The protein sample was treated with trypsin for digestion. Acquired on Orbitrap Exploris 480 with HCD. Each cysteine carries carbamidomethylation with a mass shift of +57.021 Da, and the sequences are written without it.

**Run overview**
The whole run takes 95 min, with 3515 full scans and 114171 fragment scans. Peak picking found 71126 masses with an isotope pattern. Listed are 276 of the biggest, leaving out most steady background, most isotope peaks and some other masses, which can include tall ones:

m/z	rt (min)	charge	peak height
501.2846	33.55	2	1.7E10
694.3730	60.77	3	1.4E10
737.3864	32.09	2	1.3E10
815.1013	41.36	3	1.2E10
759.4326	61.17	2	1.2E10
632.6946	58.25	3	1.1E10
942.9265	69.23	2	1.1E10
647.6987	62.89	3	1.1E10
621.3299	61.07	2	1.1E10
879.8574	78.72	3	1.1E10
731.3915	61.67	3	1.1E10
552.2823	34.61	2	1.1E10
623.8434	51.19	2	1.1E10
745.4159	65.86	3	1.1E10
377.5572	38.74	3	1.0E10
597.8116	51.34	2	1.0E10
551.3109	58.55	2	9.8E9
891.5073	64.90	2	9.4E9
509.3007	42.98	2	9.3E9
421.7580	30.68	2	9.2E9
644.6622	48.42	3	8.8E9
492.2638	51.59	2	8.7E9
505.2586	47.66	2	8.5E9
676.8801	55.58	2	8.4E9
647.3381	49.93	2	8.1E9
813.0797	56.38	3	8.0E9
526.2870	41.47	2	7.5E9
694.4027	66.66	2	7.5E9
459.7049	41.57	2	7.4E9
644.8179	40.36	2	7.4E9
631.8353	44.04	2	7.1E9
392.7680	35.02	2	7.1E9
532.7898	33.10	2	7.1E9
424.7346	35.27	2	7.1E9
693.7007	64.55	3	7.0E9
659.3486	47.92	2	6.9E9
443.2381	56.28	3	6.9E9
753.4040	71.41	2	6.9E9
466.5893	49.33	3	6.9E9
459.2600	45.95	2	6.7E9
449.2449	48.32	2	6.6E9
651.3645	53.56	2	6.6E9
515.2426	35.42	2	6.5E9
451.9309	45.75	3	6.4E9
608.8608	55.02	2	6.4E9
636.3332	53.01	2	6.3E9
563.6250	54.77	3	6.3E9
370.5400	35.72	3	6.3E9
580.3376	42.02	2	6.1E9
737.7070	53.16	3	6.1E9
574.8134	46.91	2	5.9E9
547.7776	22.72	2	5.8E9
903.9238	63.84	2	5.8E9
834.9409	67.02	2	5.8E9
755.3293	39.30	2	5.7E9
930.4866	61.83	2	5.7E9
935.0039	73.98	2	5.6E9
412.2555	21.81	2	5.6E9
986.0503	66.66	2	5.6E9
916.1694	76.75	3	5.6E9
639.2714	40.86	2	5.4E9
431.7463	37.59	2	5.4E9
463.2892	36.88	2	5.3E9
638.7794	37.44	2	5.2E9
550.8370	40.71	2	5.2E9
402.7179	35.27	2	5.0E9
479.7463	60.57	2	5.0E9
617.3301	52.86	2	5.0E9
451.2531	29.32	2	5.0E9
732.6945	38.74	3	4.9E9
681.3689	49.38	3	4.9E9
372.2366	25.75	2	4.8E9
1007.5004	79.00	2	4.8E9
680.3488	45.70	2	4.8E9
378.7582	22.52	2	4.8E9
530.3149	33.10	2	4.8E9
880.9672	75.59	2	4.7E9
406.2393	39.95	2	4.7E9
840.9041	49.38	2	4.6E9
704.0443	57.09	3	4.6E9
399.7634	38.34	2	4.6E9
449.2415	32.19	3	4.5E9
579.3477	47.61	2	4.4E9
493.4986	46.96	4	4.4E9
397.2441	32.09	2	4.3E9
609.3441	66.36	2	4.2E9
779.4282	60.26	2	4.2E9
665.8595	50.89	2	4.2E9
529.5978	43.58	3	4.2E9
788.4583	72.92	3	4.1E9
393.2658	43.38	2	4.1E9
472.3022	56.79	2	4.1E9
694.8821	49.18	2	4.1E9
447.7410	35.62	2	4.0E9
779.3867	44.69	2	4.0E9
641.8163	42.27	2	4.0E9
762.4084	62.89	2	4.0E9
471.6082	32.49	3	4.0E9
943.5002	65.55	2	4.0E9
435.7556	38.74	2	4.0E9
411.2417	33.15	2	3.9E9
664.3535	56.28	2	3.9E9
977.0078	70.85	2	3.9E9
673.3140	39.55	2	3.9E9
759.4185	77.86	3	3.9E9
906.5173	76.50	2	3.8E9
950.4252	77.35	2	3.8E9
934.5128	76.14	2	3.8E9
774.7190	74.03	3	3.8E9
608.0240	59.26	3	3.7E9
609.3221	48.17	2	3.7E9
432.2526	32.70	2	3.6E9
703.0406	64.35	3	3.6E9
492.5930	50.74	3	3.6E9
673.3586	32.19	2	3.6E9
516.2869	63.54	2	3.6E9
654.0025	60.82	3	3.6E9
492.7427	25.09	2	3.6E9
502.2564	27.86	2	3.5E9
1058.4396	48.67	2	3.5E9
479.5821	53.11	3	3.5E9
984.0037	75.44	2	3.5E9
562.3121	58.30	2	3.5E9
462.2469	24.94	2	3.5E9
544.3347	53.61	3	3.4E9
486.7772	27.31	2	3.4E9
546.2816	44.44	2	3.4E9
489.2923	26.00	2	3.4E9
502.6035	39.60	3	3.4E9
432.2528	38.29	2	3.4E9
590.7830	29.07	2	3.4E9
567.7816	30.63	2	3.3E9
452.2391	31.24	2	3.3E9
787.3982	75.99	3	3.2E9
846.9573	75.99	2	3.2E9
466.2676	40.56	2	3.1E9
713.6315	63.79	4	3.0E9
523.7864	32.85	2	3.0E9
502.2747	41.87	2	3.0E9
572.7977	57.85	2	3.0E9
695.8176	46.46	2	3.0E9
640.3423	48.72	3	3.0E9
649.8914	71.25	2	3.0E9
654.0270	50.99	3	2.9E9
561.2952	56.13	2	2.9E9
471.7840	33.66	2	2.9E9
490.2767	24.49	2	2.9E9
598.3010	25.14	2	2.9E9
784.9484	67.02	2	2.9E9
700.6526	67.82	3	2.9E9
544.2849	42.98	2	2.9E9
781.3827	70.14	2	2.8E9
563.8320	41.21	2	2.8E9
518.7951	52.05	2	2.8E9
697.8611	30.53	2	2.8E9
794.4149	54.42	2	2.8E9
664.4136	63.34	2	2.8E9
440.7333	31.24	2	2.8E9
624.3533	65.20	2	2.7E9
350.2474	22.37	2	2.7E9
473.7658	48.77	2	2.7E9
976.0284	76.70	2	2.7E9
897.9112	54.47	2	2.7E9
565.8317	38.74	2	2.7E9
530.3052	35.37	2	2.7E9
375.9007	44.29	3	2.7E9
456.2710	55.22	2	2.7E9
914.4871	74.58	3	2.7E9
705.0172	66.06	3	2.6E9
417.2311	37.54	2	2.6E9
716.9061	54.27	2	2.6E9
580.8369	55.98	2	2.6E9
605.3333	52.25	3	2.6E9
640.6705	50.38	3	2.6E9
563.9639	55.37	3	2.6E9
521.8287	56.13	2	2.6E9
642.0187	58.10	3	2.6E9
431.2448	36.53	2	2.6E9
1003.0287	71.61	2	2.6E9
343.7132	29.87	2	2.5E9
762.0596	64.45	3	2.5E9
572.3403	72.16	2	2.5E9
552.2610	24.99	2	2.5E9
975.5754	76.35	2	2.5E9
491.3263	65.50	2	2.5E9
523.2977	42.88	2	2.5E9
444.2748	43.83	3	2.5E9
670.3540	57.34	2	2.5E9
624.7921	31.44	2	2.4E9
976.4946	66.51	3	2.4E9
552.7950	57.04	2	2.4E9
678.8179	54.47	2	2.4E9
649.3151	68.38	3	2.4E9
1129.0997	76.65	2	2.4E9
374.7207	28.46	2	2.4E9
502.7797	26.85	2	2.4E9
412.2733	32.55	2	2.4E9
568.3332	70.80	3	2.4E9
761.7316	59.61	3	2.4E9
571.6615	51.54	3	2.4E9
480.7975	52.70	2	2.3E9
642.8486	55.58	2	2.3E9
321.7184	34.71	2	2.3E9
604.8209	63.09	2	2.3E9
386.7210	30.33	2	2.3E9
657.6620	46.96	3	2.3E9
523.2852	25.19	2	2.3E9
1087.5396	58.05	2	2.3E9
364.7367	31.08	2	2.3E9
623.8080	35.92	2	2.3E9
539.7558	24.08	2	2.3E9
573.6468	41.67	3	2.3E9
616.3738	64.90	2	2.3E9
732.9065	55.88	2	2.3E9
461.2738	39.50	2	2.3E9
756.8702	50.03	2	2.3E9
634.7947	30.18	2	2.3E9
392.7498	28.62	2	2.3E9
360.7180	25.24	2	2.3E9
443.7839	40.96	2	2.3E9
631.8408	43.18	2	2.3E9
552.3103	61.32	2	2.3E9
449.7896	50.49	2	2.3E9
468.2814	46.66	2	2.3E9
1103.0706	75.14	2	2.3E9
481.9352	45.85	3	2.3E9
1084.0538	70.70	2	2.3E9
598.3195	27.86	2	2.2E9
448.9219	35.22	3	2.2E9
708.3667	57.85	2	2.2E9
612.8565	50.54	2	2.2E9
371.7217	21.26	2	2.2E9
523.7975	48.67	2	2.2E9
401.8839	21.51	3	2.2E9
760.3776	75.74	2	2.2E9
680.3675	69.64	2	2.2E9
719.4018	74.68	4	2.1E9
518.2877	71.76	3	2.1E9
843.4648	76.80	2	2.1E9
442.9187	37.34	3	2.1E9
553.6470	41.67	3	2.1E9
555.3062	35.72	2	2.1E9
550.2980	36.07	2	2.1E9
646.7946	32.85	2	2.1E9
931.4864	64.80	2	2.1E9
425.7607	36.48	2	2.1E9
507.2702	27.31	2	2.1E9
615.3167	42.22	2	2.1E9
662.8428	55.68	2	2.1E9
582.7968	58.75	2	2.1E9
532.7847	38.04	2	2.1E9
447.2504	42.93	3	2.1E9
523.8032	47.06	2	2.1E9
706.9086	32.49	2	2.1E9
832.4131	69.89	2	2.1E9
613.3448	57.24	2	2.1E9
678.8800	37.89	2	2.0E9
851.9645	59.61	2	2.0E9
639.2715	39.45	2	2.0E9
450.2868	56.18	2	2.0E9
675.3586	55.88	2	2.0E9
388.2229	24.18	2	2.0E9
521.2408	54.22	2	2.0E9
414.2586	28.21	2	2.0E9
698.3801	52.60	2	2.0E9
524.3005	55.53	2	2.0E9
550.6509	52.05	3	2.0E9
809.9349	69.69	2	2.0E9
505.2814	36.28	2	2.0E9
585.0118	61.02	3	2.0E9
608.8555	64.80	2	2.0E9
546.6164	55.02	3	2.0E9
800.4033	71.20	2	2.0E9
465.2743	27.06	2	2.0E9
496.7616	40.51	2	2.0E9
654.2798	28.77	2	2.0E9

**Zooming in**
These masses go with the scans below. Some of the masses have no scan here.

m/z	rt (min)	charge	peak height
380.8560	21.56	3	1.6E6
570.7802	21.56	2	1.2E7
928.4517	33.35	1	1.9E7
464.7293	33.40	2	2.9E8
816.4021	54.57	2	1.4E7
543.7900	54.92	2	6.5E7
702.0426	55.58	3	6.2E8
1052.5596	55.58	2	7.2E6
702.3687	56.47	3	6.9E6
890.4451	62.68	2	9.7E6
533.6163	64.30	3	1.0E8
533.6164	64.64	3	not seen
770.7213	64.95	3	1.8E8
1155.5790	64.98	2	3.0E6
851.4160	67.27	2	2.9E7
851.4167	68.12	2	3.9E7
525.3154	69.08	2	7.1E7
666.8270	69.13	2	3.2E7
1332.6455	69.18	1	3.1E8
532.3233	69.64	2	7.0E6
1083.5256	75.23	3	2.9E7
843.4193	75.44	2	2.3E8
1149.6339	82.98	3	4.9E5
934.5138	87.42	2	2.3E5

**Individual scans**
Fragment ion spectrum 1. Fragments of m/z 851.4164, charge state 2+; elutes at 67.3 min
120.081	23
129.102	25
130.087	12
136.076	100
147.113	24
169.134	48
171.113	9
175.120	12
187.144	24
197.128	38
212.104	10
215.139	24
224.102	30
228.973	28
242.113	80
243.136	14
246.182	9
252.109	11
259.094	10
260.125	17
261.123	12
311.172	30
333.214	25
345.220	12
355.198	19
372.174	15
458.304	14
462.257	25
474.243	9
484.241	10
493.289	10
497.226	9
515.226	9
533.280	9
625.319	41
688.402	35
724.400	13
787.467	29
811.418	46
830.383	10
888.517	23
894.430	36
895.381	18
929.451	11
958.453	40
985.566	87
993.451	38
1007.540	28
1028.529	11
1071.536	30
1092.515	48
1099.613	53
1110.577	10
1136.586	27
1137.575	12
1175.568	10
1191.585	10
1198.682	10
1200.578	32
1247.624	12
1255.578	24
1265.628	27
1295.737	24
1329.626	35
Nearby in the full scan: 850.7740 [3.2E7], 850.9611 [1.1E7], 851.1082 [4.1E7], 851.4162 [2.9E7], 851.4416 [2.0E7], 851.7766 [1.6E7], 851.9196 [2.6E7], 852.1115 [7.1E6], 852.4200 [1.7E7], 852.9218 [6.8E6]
Fragment ions:
  136.076 immonium Y
  242.113 b3-H2O
  811.418 y7
  625.319 y5
  958.453 y8
  1329.626 y11
  1200.578 y10
  1071.536 y9
  1007.540 y9-CH4SO
  1136.586 y10-CH4SO
  1265.628 y11-CH4SO
  129.102 y1-H2O
  333.214 y3
  462.257 y4
  147.113 y1
  355.198 b4-H2O
  260.125 b3
  372.174 int(LEE)
  724.400 y6
  130.087 y1-NH3
  484.241 b5-H2O
  246.182 y2
Proposed sequence: ASTLEELM[Oxidation]SVYESVK
Conf.: firm
Apparently also in the isolation window: FLM[Oxidation]EHGYVVYPVNPTVTEILGR, 3+, precursor 850.77. Ions: y1 175.120, y6 688.402, y7 787.467, y8 888.517, y9 985.566, b8 993.451, b9 1092.515, y10 1099.613, y11 1198.682, b10 1255.578, y12 1295.737

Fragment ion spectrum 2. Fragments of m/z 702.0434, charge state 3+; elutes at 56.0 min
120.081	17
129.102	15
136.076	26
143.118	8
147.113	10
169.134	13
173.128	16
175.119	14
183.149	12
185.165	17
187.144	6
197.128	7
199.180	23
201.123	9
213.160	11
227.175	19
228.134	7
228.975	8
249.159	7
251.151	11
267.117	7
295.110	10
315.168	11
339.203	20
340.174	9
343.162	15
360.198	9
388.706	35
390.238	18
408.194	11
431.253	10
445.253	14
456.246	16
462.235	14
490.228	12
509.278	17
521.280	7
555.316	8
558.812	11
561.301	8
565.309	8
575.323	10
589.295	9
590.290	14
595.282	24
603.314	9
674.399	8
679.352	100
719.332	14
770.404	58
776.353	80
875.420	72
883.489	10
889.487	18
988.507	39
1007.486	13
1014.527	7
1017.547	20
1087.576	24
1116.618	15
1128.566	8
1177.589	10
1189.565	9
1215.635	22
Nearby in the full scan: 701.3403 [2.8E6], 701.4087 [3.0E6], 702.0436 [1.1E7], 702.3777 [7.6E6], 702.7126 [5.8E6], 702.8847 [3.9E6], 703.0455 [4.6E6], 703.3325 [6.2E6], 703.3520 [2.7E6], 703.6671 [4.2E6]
Fragment ions:
  679.352 b7
  770.404 y14++
  988.507 y9
  388.706 b8++
  1087.576 y10
  1215.635 y11
  339.203 int(PLQ)
  1017.547 b10
  889.487 b9
  509.278 b10++
  1116.618 b11
  590.290 y5
  175.119 y1
  445.253 b9++
  719.332 y6
  315.168 int(AATA)
  558.812 b11++
  251.151 b2
  360.198 y3
  565.309 b6
  228.134 int(QV)
Proposed sequence: IHAATANPLQVVVAETEQGR
Conf.: firm
Apparently also in the isolation window: IIYMLPGSPDAVK, 2+, precursor 702.38. Ions: y1 147.113, b2 227.175, b3 390.238, b4 521.280, y9 883.489, y10 1014.527, y11 1177.589

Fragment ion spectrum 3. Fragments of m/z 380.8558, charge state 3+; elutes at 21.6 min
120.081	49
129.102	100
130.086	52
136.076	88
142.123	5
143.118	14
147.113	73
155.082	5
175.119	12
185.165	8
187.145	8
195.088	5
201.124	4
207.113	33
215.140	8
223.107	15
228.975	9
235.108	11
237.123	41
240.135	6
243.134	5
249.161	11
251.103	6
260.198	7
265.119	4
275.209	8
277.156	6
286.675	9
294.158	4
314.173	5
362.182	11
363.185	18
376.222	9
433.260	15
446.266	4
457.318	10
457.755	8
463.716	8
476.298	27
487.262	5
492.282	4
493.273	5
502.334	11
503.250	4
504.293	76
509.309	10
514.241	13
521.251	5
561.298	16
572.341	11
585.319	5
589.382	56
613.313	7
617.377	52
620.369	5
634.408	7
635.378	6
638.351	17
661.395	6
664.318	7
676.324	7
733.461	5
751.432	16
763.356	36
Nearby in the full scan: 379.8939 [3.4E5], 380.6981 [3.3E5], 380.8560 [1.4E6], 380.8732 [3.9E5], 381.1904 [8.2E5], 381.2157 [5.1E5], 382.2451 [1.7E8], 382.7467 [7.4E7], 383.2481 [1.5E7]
Fragment ions:
  129.102 y1-H2O
  136.076 immonium Y
  147.113 y1
  130.086 y1-NH3
  763.356 y6
  561.298 y4
  514.241 y8++
  215.140 b2
  187.145 a2
  463.716 y7++
  676.324 y5
Proposed sequence: ITYSDEREK
Conf.: firm

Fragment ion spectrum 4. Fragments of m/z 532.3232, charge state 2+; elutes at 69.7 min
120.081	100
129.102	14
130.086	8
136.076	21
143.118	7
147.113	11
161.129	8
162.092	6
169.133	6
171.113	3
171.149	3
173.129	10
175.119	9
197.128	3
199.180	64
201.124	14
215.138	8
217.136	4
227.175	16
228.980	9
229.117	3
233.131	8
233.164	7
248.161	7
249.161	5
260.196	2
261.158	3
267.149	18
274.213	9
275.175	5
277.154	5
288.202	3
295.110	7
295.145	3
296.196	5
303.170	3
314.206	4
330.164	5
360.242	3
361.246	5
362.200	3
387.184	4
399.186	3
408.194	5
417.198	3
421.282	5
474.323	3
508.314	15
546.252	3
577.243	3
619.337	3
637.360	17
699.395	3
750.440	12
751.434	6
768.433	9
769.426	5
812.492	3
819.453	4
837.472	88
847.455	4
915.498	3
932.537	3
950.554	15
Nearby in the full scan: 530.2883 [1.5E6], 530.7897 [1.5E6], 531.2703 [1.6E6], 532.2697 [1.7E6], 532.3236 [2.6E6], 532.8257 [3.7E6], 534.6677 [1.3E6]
Fragment ions: no ion series assigned
Proposed sequence: unknown

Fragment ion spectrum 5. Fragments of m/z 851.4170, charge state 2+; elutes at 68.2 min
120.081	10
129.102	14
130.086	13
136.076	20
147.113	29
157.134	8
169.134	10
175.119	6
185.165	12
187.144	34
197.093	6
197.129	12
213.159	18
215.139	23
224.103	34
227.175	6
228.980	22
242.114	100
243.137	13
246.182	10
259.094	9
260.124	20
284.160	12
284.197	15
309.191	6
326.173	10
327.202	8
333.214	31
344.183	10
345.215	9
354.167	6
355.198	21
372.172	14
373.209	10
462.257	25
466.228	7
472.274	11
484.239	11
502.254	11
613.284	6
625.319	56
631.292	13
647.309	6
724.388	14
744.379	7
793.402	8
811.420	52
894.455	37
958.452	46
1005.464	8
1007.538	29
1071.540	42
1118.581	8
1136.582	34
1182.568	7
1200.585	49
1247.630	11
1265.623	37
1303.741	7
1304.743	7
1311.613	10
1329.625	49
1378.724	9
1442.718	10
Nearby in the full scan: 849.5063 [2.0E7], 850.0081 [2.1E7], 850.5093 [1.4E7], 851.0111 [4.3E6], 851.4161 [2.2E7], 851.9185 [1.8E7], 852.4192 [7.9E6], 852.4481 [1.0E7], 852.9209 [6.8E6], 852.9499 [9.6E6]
Same precursor as scan 1. Shared peaks include that scan's y4, y5, y6, y7, y8, y9, y10 and y11.
Fragment ions:
  242.114 b3-H2O
  625.319 y5
  811.420 y7
  1200.585 y10
  1329.625 y11
  958.452 y8
  1071.540 y9
  1265.623 y11-CH4SO
  894.455 y8-CH4SO
  187.144 int(TL-CO)
  1136.582 y10-CH4SO
  333.214 y3
  147.113 y1
  1007.538 y9-CH4SO
  462.257 y4
  215.139 int(TL)
  355.198 b4-H2O
  136.076 immonium Y
  260.124 b3
  724.388 y6
  129.102 y1-H2O
  631.292 b6
  130.086 y1-NH3
  197.129 int(TL-H2O)
  484.239 b5-H2O
  502.254 b5
  1311.613 y11-H2O
  326.173 int(TLE-H2O)
  373.209 b4
  246.182 y2
  1442.718 y12
  344.183 int(TLE)
  345.215 a4
  259.094 int(EE)
  1182.568 y10-H2O
  744.379 b7
  613.284 b6-H2O
Proposed sequence: ASTLEELM[Oxidation]SVYESVK
Conf.: firm

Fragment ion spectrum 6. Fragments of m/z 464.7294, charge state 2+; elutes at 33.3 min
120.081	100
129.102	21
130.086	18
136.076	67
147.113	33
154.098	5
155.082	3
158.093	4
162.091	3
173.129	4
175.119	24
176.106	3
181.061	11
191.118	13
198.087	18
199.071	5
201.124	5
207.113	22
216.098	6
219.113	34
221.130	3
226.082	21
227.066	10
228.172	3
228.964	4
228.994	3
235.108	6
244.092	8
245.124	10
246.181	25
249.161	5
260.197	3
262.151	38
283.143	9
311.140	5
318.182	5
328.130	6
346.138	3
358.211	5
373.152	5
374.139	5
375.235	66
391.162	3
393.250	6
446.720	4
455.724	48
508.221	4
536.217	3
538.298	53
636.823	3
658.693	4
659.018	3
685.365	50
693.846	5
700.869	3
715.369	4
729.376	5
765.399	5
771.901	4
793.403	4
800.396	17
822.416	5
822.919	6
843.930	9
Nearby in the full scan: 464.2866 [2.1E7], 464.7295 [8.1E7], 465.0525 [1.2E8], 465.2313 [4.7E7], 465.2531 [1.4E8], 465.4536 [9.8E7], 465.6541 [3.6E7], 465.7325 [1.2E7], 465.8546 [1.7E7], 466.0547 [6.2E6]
Fragment ions:
  120.081 immonium F
  136.076 immonium Y
  375.235 y3
  538.298 y4
  685.365 y5
  455.724 prec-H2O++
  262.151 y2
  175.119 y1
  226.082 b2-H2O
  800.396 y6
  245.124 y2-NH3
  227.066 b2-NH3
  283.143 int(FY-CO)
  244.092 b2
  216.098 a2
  358.211 y3-NH3
  201.124 int(LS)
  311.140 int(FY)
  373.152 b3-H2O
  158.093 y1-NH3
  173.129 int(LS-CO)
  391.162 b3
  536.217 b4-H2O
Proposed sequence: QDFYLSR
Conf.: firm

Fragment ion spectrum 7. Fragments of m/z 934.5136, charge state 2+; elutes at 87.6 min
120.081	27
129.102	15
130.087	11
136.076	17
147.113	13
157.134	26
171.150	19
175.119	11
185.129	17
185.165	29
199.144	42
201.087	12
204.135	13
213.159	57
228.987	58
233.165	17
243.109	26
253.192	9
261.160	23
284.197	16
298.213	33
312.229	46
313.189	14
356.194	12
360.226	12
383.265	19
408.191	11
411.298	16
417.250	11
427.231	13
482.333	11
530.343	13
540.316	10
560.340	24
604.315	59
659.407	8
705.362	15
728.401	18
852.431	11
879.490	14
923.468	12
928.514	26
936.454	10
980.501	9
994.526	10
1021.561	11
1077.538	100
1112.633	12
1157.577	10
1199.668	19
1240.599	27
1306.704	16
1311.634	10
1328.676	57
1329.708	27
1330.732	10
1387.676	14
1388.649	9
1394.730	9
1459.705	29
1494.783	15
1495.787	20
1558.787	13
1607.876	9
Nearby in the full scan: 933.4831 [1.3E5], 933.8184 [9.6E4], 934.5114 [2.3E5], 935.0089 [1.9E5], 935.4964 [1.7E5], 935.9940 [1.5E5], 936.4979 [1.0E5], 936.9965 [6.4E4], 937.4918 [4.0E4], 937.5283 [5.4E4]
Fragment ions: no ion series assigned
Proposed sequence: unknown

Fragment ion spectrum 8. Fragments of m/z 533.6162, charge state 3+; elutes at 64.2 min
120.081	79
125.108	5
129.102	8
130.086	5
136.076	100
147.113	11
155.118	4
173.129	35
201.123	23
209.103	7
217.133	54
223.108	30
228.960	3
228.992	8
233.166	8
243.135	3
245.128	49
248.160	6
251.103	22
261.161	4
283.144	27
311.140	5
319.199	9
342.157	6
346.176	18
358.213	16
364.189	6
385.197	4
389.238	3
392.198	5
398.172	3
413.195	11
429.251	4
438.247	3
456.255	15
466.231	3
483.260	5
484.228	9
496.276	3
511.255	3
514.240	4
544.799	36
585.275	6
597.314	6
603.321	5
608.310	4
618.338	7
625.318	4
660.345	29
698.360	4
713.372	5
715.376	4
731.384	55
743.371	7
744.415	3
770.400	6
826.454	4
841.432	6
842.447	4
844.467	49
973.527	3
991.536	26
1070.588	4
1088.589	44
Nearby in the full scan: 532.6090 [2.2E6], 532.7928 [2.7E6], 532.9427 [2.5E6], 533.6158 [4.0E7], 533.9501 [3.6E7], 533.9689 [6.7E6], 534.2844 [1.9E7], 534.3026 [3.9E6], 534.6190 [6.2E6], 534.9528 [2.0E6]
Fragment ions:
  136.076 immonium Y
  120.081 immonium F
  731.384 y7
  217.133 int(FP-CO)
  844.467 y8
  245.128 int(FP)
  1088.589 y10
  544.799 y10++
  173.129 a2
  223.108 int(SY-CO)
  660.345 y6
  283.144 int(YF-CO)
  991.536 y9
  201.123 b2
  251.103 int(SY)
  346.176 b3-H2O
  358.213 int(PFL)
  456.255 y4
  413.195 int(AGFH)
  147.113 y1
  319.199 y3
  233.166 int(FL-CO)
  129.102 y1-H2O
  618.338 y11++
  743.371 y13++
  209.103 int(HA)
  248.160 y2
  364.189 b3
  342.157 int(GFH)
  392.198 int(FPF)
  713.372 y7-H2O
  603.321 y5
  311.140 int(YF)
  130.086 y1-NH3
  483.260 a4
  429.251 int(PFLA)
  608.310 b5
  826.454 y8-H2O
  1070.588 y10-H2O
  261.161 int(FL)
  398.172 int(SYF)
  496.276 y9++
  438.247 y4-H2O
  973.527 y9-H2O
  511.255 b4
Proposed sequence: LSYFPFLAGFHATK
Conf.: firm

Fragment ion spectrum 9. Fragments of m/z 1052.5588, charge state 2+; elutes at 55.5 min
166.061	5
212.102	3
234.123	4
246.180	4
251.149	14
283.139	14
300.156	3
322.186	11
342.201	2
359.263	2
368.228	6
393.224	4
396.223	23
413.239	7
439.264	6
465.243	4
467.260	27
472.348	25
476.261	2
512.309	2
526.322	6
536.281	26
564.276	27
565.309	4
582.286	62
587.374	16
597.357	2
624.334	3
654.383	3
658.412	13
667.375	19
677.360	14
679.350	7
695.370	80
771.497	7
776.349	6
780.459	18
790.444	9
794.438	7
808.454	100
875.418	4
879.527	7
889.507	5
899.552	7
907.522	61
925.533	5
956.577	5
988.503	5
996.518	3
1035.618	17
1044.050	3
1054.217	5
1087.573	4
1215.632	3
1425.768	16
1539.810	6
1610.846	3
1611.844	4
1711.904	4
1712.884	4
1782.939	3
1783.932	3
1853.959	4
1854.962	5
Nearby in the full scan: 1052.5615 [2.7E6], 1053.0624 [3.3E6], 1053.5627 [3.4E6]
The same neutral mass as scan 2, in a different charge state and at about the same time. Shared peaks include that scan's b2, b6, b7, y9, y10 and y11.
Fragment ions:
  396.223 int(ANPL)
  1425.768 y13
  283.139 int(ANP)
  251.149 b2
  322.186 b3
  679.350 b7
  1539.810 y14
  988.503 y9
  1854.962 b18-H2O
  1611.844 y15 isotope
  1087.573 y10
  393.224 b4
  565.309 b6
  1853.959 y18
  1711.904 y16
  1610.846 y15
  1783.932 y17 isotope
  1215.632 y11
  300.156 int(VAE)
  1782.939 y17
  1044.050 prec-NH3++
  476.261 b5-H2O
Proposed sequence: IHAATANPLQVVVAETEQGR
Conf.: firm

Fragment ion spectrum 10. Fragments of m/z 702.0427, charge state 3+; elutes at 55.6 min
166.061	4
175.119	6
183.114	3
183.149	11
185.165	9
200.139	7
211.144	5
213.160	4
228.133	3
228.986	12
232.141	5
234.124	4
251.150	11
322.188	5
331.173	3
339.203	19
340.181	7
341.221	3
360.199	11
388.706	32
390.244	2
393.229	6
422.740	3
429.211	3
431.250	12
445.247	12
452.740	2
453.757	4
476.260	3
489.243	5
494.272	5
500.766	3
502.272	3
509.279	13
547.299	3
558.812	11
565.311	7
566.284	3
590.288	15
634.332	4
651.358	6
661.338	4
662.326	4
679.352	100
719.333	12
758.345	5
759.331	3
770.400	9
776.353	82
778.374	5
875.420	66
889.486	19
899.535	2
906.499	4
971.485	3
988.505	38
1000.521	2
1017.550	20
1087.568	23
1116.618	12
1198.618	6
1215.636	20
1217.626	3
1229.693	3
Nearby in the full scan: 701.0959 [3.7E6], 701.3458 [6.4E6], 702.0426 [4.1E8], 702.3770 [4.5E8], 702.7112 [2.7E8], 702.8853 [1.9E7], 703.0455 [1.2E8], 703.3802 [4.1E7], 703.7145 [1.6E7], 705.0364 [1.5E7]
The same precursor as scan 2 and at about the same time. Shared peaks include scan 2's b11++, y1, y3, y5, y6, y9, y10 and y11.
Fragment ions:
  679.352 b7
  988.505 y9
  388.706 b8++
  1087.568 y10
  1215.636 y11
  1017.550 b10
  339.203 int(PLQ)
  889.486 b9
  590.288 y5
  509.279 b10++
  1116.618 b11
  719.333 y6
  445.247 b9++
  183.149 int(PL-CO)
  251.150 b2
  558.812 b11++
  360.199 y3
  565.311 b6
  340.181 b7++
  200.139 int(QV-CO)
  393.229 b4
  651.358 a7
  1198.618 y11-NH3
  175.119 y1
  322.188 b3
  211.144 int(PL)
  494.272 b5
  489.243 y4
  232.141 y2
  662.326 b7-NH3
  661.338 b7-H2O
  500.766 b10-NH3++
  341.221 int(LQV)
  228.133 int(QV)
  547.299 b6-H2O
  971.485 y9-NH3
  476.260 b5-H2O
  331.173 b7-H2O++
  1000.521 b10-NH3
Proposed sequence: IHAATANPLQVVVAETEQGR
Conf.: firm

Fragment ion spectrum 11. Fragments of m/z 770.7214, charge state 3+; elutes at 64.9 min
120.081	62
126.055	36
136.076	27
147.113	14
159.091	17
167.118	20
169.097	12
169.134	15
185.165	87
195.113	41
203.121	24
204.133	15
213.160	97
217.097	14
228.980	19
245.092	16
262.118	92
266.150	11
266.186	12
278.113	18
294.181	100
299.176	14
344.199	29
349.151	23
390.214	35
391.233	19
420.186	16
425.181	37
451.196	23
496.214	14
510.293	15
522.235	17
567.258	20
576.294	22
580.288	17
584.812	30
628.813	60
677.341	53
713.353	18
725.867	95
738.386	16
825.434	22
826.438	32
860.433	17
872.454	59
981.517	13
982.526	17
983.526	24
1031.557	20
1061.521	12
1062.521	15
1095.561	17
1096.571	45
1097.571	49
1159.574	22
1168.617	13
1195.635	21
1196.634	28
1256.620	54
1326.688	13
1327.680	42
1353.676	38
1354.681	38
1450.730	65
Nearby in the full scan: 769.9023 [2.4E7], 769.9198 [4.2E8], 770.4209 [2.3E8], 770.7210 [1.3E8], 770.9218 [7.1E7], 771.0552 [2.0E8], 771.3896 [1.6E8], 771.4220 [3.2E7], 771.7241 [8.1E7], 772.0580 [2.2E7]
Fragment ions:
  294.181 int(PPV)
  725.867 y12++
  262.118 b2
  1450.730 y12
  120.081 immonium F
  628.813 y10++
  872.454 y15++
  1256.620 y10
  677.341 y11++
  195.113 int(PP)
  1354.681 y11 isotope
  1353.676 y11
  425.181 b3
  390.214 y3
  136.076 immonium Y
  349.151 int(NYA)
  1159.574 y9
  576.294 y4
  567.258 b5
  167.118 int(PP-CO)
  391.233 int(PPVP)
  278.113 int(NY)
  713.353 y5
  159.091 immonium W
  860.433 b8
  580.288 y9++
  245.092 b2-NH3
  420.186 int(NYAA)
  204.133 y2
  1062.521 y8
  496.214 b4
  147.113 y1
  169.097 int(AP)
  266.150 int(APP)
Proposed sequence: FNYAAPPVPPPPSYVHWWGK
Conf.: firm
Apparently also in the isolation window: VIMVNGVSLDSLYK, 2+, precursor 769.42. Ions: b2 213.160, b3 344.199, y4 510.293, y7 825.434, y10 1095.561

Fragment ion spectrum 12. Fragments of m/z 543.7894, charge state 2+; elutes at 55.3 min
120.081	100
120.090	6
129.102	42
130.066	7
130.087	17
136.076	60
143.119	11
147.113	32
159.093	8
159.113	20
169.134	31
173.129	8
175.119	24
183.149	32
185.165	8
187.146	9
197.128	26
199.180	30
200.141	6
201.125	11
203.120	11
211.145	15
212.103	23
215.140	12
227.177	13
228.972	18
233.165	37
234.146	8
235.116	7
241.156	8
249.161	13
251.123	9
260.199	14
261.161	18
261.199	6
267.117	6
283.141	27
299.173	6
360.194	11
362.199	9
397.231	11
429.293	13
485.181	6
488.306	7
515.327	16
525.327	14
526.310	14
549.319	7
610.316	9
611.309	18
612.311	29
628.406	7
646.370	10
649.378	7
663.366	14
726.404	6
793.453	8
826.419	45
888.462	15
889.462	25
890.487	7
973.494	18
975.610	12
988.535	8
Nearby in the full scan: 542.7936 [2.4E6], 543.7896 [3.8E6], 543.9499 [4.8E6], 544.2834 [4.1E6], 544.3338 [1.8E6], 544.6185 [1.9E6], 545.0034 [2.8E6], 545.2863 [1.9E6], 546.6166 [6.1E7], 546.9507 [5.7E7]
Fragment ions:
  120.081 immonium F
  136.076 immonium Y
  826.419 y6
  233.165 a2
  175.119 y1
  261.161 b2
  973.494 y7
  663.366 y5
  549.319 y4
Proposed sequence: IFYNFLNR
Conf.: firm

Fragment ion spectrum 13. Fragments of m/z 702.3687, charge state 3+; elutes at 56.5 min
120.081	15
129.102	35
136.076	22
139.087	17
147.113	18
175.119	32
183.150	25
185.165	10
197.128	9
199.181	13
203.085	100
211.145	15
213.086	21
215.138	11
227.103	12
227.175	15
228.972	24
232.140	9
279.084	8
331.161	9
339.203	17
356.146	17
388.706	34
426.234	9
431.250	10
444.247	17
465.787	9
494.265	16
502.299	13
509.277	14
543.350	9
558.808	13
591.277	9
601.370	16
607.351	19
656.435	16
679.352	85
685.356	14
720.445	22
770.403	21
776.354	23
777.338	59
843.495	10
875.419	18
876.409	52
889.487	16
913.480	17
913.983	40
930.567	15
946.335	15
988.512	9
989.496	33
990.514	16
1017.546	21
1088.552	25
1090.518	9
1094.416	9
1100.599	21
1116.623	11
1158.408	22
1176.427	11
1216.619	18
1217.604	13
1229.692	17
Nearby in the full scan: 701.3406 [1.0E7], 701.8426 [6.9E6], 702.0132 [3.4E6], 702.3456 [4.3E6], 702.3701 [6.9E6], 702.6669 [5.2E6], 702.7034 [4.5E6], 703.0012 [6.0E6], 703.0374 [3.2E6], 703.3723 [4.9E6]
Against scan 2, the neutral mass is about 0.98 Da heavier. The peaks in common include scan 2's b7, b8++, b9, b10, b10++, b11, b11++ and y1. Moved by the same mass: scan 2's y5 to 591.277, y9 to 989.496, y10 to 1088.552, y11 to 1216.619.
Fragment ions:
  679.352 b7
  388.706 b8++
  989.496 y9
  175.119 y1
  1088.552 y10
  1017.546 b10
  1216.619 y11
  339.203 int(PLQ)
  494.265 b5
  889.487 b9
  509.277 b10++
  558.808 b11++
  1116.623 b11
  232.140 y2
  591.277 y5
Proposed sequence: IHAATANPLQVVVAETEQ[Deamidated]GR
Conf.: good

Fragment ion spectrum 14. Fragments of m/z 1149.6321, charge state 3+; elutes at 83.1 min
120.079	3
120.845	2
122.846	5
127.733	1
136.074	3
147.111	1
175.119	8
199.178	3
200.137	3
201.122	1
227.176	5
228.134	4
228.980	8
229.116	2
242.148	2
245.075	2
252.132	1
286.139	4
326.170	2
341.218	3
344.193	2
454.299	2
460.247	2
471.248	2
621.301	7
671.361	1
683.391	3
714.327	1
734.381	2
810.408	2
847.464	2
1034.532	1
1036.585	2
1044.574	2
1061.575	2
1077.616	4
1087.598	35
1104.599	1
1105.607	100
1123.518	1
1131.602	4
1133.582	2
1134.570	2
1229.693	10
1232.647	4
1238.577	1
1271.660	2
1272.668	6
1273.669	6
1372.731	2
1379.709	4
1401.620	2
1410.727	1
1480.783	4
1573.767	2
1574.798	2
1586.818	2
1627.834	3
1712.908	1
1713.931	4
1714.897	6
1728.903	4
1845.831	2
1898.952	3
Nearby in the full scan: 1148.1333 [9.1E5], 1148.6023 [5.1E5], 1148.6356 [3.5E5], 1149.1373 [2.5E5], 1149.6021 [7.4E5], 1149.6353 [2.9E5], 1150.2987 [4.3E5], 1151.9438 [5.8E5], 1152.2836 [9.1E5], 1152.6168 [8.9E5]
Fragment ions:
  1229.693 y11
  175.119 y1
  621.301 y5
  1480.783 y27++
  120.079 immonium F
  136.074 immonium Y
  734.381 y6
  1044.574 y9-NH3
  1586.818 y14
  242.148 b2
  847.464 y7
Proposed sequence: QLIMVGPLALFTVYAEIEDLPATILLPYADR via the M+1 peak
Conf.: fair

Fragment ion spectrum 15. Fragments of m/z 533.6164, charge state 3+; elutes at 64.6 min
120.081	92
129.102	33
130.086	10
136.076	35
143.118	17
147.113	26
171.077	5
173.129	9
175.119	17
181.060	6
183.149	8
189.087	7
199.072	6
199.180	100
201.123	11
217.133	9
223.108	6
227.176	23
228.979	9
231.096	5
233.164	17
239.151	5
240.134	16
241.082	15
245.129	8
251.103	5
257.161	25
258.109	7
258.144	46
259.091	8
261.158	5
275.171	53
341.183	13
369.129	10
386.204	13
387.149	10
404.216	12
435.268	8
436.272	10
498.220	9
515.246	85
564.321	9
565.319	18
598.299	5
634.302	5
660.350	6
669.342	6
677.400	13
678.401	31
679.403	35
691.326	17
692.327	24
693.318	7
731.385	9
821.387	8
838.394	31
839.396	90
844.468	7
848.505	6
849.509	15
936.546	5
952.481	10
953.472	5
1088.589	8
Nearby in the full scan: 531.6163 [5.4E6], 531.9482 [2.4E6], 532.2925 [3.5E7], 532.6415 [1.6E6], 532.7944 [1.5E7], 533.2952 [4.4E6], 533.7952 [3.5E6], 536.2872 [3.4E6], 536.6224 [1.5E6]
The same precursor as scan 8 and at about the same time. The peaks in common include scan 8's b2, y1, y6, y7, y8 and y10.
Fragment ions:
  120.081 immonium F
  136.076 immonium Y
  129.102 y1-H2O
  147.113 y1
  201.123 b2
  130.086 y1-NH3
  731.385 y7
  173.129 a2
  1088.589 y10
  844.468 y8
  660.350 y6
Proposed sequence: LSYFPFLAGFHATK
Conf.: good

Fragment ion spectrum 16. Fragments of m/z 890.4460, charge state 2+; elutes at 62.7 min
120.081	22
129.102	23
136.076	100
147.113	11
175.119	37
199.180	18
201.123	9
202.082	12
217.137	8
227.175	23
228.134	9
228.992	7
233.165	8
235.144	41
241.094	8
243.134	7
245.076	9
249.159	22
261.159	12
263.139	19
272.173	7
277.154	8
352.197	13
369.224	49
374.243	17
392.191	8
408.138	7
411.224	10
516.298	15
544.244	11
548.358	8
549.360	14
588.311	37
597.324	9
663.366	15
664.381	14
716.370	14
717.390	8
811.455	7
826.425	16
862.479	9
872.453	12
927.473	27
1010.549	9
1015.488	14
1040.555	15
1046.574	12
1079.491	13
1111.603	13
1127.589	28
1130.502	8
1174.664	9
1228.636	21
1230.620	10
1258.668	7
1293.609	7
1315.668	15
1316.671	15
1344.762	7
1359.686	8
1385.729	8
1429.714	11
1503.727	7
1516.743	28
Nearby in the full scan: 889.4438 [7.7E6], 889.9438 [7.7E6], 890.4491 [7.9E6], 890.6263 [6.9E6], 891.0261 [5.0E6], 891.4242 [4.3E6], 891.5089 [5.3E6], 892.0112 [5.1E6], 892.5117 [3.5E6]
Fragment ions:
  175.119 y1
  1516.743 y15-H2O
  120.081 immonium F
  1079.491 b10
  217.137 a2
  811.455 y8-H2O
Proposed sequence: MLEIDGSFGEGGGQILR via the M+1 peak
Conf.: speculative
Other contenders: MIEIDGSFGEGGGQILR via the M+1 peak (speculative)
The sequence fits with Ile and with Leu.

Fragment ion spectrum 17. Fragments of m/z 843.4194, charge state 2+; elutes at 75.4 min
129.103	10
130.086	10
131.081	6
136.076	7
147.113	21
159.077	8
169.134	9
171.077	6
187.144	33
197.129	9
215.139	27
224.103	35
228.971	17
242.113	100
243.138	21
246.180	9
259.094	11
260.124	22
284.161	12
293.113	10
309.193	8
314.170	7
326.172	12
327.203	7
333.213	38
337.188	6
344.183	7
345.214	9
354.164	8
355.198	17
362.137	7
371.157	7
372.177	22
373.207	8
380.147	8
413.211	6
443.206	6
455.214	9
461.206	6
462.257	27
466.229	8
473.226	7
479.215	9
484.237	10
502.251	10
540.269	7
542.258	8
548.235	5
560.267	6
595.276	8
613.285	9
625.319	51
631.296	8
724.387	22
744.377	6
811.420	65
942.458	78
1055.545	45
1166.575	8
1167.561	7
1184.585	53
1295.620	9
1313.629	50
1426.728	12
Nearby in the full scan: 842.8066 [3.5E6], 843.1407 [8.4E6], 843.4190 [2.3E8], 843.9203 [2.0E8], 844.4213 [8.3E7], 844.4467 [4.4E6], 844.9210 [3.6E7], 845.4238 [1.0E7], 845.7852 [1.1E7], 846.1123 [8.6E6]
Against scan 1, the neutral mass is about 15.99 Da lighter. Shared peaks include that scan's b3, y1, y2, y3, y4, y5, y6 and y7. Shifted by that mass: that scan's y8 to 942.458, y9 to 1055.545, y10 to 1184.585, y11 to 1313.629.
Fragment ions:
  242.113 b3-H2O
  942.458 y8
  811.420 y7
  1184.585 y10
  625.319 y5
  1313.629 y11
  1055.545 y9
  333.213 y3
  187.144 int(TL-CO)
  215.139 int(TL)
  462.257 y4
  372.177 int(LEE)
  260.124 b3
  724.387 y6
  147.113 y1
  355.198 b4-H2O
  326.172 int(TLE-H2O)
  259.094 int(EE)
  130.086 y1-NH3
  484.237 b5-H2O
  129.103 y1-H2O
  502.251 b5
  293.113 int(YE)
  197.129 int(TL-H2O)
  345.214 a4
  246.180 y2
  1295.620 y11-H2O
  479.215 int(SVYE)
  613.285 b6-H2O
  631.296 b6
  1166.575 y10-H2O
  380.147 int(YES)
  159.077 b2
  373.207 b4
  354.164 int(LEE-H2O)
  344.183 int(TLE)
  1167.561 y10-NH3
  136.076 immonium Y
  362.137 int(YES-H2O)
  473.226 int(TLEE)
  461.206 int(ELMS)
  131.081 a2
  744.377 b7
Proposed sequence: ASTLEELMSVYESVK
Conf.: firm

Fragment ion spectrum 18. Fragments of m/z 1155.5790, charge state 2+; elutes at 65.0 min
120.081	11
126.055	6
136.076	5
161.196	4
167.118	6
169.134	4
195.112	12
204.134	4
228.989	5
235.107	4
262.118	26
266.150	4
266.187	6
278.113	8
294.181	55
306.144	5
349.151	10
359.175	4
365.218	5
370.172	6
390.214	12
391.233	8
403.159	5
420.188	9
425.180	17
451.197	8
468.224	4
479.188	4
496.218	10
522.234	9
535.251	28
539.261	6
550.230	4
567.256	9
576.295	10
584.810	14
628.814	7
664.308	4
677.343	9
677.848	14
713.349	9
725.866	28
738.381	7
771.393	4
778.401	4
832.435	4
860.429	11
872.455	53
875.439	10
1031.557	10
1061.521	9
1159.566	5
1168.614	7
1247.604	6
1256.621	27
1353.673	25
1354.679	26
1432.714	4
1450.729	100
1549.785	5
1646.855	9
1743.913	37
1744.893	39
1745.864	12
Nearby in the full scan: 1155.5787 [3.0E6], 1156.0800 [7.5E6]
Same neutral mass as scan 11, at another charge and at about the same time. Recurring here: scan 11's y9, y10, y10++, y11, y11++, y12, y12++ and y15++.
Fragment ions:
  1450.729 y12
  294.181 int(PPV)
  872.455 y15++
  1743.913 y15
  725.866 y12++
  1256.621 y10
  1354.679 y11 isotope
  262.118 b2
  1353.673 y11
  425.180 b3
  677.848 y11++ isotope
  390.214 y3
  195.112 int(PP)
  120.081 immonium F
  860.429 b8
  496.218 b4
  349.151 int(NYA)
  576.295 y4
  713.349 y5
  567.256 b5
  677.343 y11++
  1646.855 y14
  420.188 int(NYAA)
  391.233 int(PPVP)
  278.113 int(NY)
  628.814 y10++
  167.118 int(PP-CO)
  539.261 a5
  136.076 immonium Y
  1159.566 y9
  1549.785 y13
  365.218 int(APPV)
  306.144 int(YAA)
  266.150 int(APP)
  550.230 b5-NH3
  204.134 y2
  468.224 a4
  235.107 int(YA)
  832.435 a8
  1432.714 y12-H2O
  479.188 b4-NH3
  664.308 b6
Proposed sequence: FNYAAPPVPPPPSYVHWWGK
Conf.: firm

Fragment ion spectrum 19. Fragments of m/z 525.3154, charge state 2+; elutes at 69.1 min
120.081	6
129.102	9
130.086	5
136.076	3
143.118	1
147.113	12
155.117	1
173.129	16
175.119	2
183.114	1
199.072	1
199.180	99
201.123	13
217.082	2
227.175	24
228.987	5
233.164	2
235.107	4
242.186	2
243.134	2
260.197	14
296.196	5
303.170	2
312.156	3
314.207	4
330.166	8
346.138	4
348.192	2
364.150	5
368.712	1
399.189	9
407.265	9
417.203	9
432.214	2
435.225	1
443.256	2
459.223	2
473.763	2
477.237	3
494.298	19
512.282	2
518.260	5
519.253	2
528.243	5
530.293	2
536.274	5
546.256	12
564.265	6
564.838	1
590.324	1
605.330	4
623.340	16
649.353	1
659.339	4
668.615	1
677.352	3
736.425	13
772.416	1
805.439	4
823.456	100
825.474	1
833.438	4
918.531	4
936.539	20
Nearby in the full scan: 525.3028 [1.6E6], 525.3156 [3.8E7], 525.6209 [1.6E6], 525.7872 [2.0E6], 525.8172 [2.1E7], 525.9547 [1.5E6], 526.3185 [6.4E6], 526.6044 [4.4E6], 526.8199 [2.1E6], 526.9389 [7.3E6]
Fragment ions:
  823.456 y7
  199.180 a2
  227.175 b2
  936.539 y8
  494.298 y4
  623.340 y5
  173.129 int(LS-CO)
  260.197 y2
  201.123 int(LS)
  736.425 y6
  147.113 y1
  129.102 y1-H2O
  407.265 y3
  330.166 int(SLE)
  120.081 immonium F
  130.086 y1-NH3
  296.196 b3-H2O
  364.150 int(ESF)
  235.107 int(SF)
  605.330 y5-H2O
  805.439 y7-H2O
  918.531 y8-H2O
  346.138 int(ESF-H2O)
  314.207 b3
  312.156 int(SLE-H2O)
  477.237 int(LESF)
  348.192 int(SFL)
  243.134 int(LE)
  242.186 y2-H2O
  303.170 y5-H2O++
  217.082 int(ES)
  183.114 int(LS-H2O)
  199.072 int(ES-H2O)
  772.416 b7-H2O
  368.712 y6++
Proposed sequence: LLSLESFLK
Conf.: firm

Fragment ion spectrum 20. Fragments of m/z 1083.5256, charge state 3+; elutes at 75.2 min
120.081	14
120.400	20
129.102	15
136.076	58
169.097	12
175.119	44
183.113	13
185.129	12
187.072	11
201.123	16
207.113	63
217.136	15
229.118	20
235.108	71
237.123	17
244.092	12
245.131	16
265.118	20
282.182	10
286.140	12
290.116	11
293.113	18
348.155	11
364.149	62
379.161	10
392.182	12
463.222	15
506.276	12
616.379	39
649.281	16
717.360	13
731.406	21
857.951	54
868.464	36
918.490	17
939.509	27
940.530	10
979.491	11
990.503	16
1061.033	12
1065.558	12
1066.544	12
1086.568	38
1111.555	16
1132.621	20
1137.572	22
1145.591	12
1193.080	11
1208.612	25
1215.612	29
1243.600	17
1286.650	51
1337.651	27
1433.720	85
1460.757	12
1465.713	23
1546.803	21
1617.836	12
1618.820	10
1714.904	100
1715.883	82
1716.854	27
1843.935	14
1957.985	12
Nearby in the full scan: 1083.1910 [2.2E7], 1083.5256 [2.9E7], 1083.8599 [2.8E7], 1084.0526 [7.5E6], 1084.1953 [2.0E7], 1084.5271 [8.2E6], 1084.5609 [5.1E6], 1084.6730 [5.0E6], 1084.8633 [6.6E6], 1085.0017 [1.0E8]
Fragment ions:
  1714.904 y16
  1433.720 y13
  235.108 b2
  207.113 a2
  364.149 b3
  136.076 immonium Y
  857.951 y16++
  1286.650 y12
  175.119 y1
  616.379 y6
  1086.568 y10
  868.464 y8
  1215.612 y11
  939.509 y9
  731.406 y7
  1546.803 y14
  265.118 int(TY)
  229.118 int(EV)
  293.113 int(YE)
  1243.600 y22++
  237.123 int(TY-CO)
  1111.555 y20++
  649.281 b6
  201.123 int(EV-CO)
  463.222 b4
  120.081 immonium F
  1843.935 y17
  717.360 y13++
  169.097 int(PA)
  1617.836 y15
  244.092 int(NE)
  1061.033 y19++
  286.140 int(VEG)
  185.129 int(AI)
  1957.985 y18
  392.182 int(YEV)
  1193.080 y21++
  979.491 y18++
  187.072 int(EG)
  348.155 int(FAE)
  282.182 int(PAI)
  379.161 int(TYN)
Proposed sequence: AYEVEGITYTYNEPAIFAEFAHDTGVLAR via the M+1 peak
Conf.: firm

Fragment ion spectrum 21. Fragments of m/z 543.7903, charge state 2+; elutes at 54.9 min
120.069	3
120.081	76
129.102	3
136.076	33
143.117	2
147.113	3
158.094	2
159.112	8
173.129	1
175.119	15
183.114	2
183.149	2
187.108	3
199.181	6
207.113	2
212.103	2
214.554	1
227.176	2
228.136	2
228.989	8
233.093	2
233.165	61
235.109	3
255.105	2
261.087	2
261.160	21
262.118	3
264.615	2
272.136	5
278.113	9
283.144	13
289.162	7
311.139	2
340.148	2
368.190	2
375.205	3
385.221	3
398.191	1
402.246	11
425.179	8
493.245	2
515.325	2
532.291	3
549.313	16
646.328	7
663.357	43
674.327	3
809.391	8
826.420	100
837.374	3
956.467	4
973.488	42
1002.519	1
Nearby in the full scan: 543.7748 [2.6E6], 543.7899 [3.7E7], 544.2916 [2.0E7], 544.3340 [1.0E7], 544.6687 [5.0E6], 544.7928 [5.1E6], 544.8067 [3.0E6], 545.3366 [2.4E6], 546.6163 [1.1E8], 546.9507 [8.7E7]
The same precursor as scan 12 and at about the same time. Recurring here: scan 12's b2, y1, y4, y5, y6 and y7.
Fragment ions:
  826.420 y6
  120.081 immonium F
  233.165 a2
  663.357 y5
  973.488 y7
  136.076 immonium Y
  261.160 b2
  549.313 y4
  175.119 y1
  283.144 int(FY-CO)
  402.246 y3
  278.113 int(YN)
  425.179 int(FYN)
  809.391 y6-NH3
  289.162 y2
  646.328 y5-NH3
  272.136 y2-NH3
  956.467 y7-NH3
  375.205 int(NFL)
  532.291 y4-NH3
  262.118 int(NF)
  385.221 y3-NH3
  311.139 int(FY)
  228.136 int(LN)
  158.094 y1-NH3
Proposed sequence: IFYNFLNR
Conf.: firm

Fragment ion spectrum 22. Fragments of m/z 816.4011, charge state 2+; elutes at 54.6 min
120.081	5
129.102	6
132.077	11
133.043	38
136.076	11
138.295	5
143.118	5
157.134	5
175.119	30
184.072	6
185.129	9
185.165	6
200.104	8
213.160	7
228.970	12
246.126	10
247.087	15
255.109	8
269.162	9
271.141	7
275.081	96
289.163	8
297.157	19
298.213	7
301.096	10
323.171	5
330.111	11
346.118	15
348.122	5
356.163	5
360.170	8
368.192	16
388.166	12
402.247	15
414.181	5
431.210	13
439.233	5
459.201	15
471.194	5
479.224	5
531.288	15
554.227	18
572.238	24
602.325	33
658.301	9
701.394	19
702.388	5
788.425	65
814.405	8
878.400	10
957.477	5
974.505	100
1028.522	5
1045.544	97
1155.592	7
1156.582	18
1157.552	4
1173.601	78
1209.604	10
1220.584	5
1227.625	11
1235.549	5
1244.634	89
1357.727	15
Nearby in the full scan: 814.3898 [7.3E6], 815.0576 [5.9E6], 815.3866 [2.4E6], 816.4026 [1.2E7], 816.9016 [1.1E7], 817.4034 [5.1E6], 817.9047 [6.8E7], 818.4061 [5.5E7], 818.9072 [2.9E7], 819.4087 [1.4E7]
Fragment ions:
  974.505 y8
  1045.544 y9
  275.081 b3
  1244.634 y11
  1173.601 y10
  788.425 y7
  133.043 immonium C(cam)
  602.325 y5
  175.119 y1
  701.394 y6
  1156.582 y10-NH3
  531.288 y4
  459.201 b5
  247.087 a3
  402.247 y3
  1357.727 y12
  431.210 a5
  388.166 b4
  185.129 int(IA)
  658.301 b7
  289.163 y2
  200.104 int(AQ)
  360.170 a4
  271.141 int(AQA)
  1155.592 y10-H2O
  157.134 int(IA-CO)
  957.477 y8-NH3
  1028.522 y9-NH3
Proposed sequence: GGCIAQAWSVAELNR
Conf.: firm

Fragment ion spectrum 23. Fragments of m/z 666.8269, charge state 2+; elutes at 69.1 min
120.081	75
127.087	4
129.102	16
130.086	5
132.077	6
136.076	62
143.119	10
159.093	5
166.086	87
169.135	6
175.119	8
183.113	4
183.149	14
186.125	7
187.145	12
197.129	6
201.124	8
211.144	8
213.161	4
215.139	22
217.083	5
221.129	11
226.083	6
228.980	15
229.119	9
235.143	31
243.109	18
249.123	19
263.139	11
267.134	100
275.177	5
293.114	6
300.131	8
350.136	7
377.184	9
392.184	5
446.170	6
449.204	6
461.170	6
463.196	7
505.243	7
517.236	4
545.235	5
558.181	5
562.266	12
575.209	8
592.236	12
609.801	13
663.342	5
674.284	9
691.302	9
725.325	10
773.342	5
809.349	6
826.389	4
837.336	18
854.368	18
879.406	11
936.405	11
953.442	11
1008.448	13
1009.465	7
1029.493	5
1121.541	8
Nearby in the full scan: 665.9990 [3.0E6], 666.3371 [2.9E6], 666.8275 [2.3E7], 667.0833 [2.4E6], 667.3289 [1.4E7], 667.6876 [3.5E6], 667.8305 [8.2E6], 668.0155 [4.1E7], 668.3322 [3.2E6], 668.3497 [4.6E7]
Fragment ions:
  267.134 y2
  166.086 y1
  120.081 immonium F
  136.076 immonium Y
  235.143 a2
  215.139 int(IT)
  249.123 y2-H2O
  243.109 int(NQ)
  854.368 b7
  837.336 b7-NH3
  187.145 int(IT-CO)
  562.266 b5
  263.139 b2
  936.405 b8-NH3
  953.442 b8
  725.325 b6
  377.184 b3
  229.119 int(EV)
  201.124 int(EV-CO)
  300.131 int(NQG)
  350.136 int(GYE)
  463.196 int(NQGY)
  505.243 b4
  293.114 int(YE)
  197.129 int(IT-H2O)
  449.204 int(GYEV)
  392.184 int(YEV)
  545.235 b5-NH3
  213.161 int(VI)
Proposed sequence: YVNQGYEVITF
Conf.: firm

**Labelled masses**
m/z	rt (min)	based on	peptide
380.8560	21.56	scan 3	ITYSDEREK
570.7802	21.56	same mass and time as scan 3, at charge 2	ITYSDEREK
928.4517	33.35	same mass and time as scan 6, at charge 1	QDFYLSR
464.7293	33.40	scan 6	QDFYLSR
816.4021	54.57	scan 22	GGCIAQAWSVAELNR
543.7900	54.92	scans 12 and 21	IFYNFLNR
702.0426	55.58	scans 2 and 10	IHAATANPLQVVVAETEQGR
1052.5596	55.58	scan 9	IHAATANPLQVVVAETEQGR
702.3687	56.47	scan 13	IHAATANPLQVVVAETEQ[Deamidated]GR
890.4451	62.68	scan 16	MLEIDGSFGEGGGQILR via the M+1 peak (only a guess)
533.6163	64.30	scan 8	LSYFPFLAGFHATK
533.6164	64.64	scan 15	LSYFPFLAGFHATK
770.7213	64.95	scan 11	FNYAAPPVPPPPSYVHWWGK
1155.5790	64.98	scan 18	FNYAAPPVPPPPSYVHWWGK
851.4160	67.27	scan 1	ASTLEELM[Oxidation]SVYESVK
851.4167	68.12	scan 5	ASTLEELM[Oxidation]SVYESVK
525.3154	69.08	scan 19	LLSLESFLK
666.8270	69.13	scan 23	YVNQGYEVITF
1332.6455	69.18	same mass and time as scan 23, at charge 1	YVNQGYEVITF
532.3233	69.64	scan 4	not assigned
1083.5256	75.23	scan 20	AYEVEGITYTYNEPAIFAEFAHDTGVLAR via the M+1 peak
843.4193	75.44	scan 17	ASTLEELMSVYESVK
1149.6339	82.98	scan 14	QLIMVGPLALFTVYAEIEDLPATILLPYADR via the M+1 peak (uncertain)
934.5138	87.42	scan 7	not assigned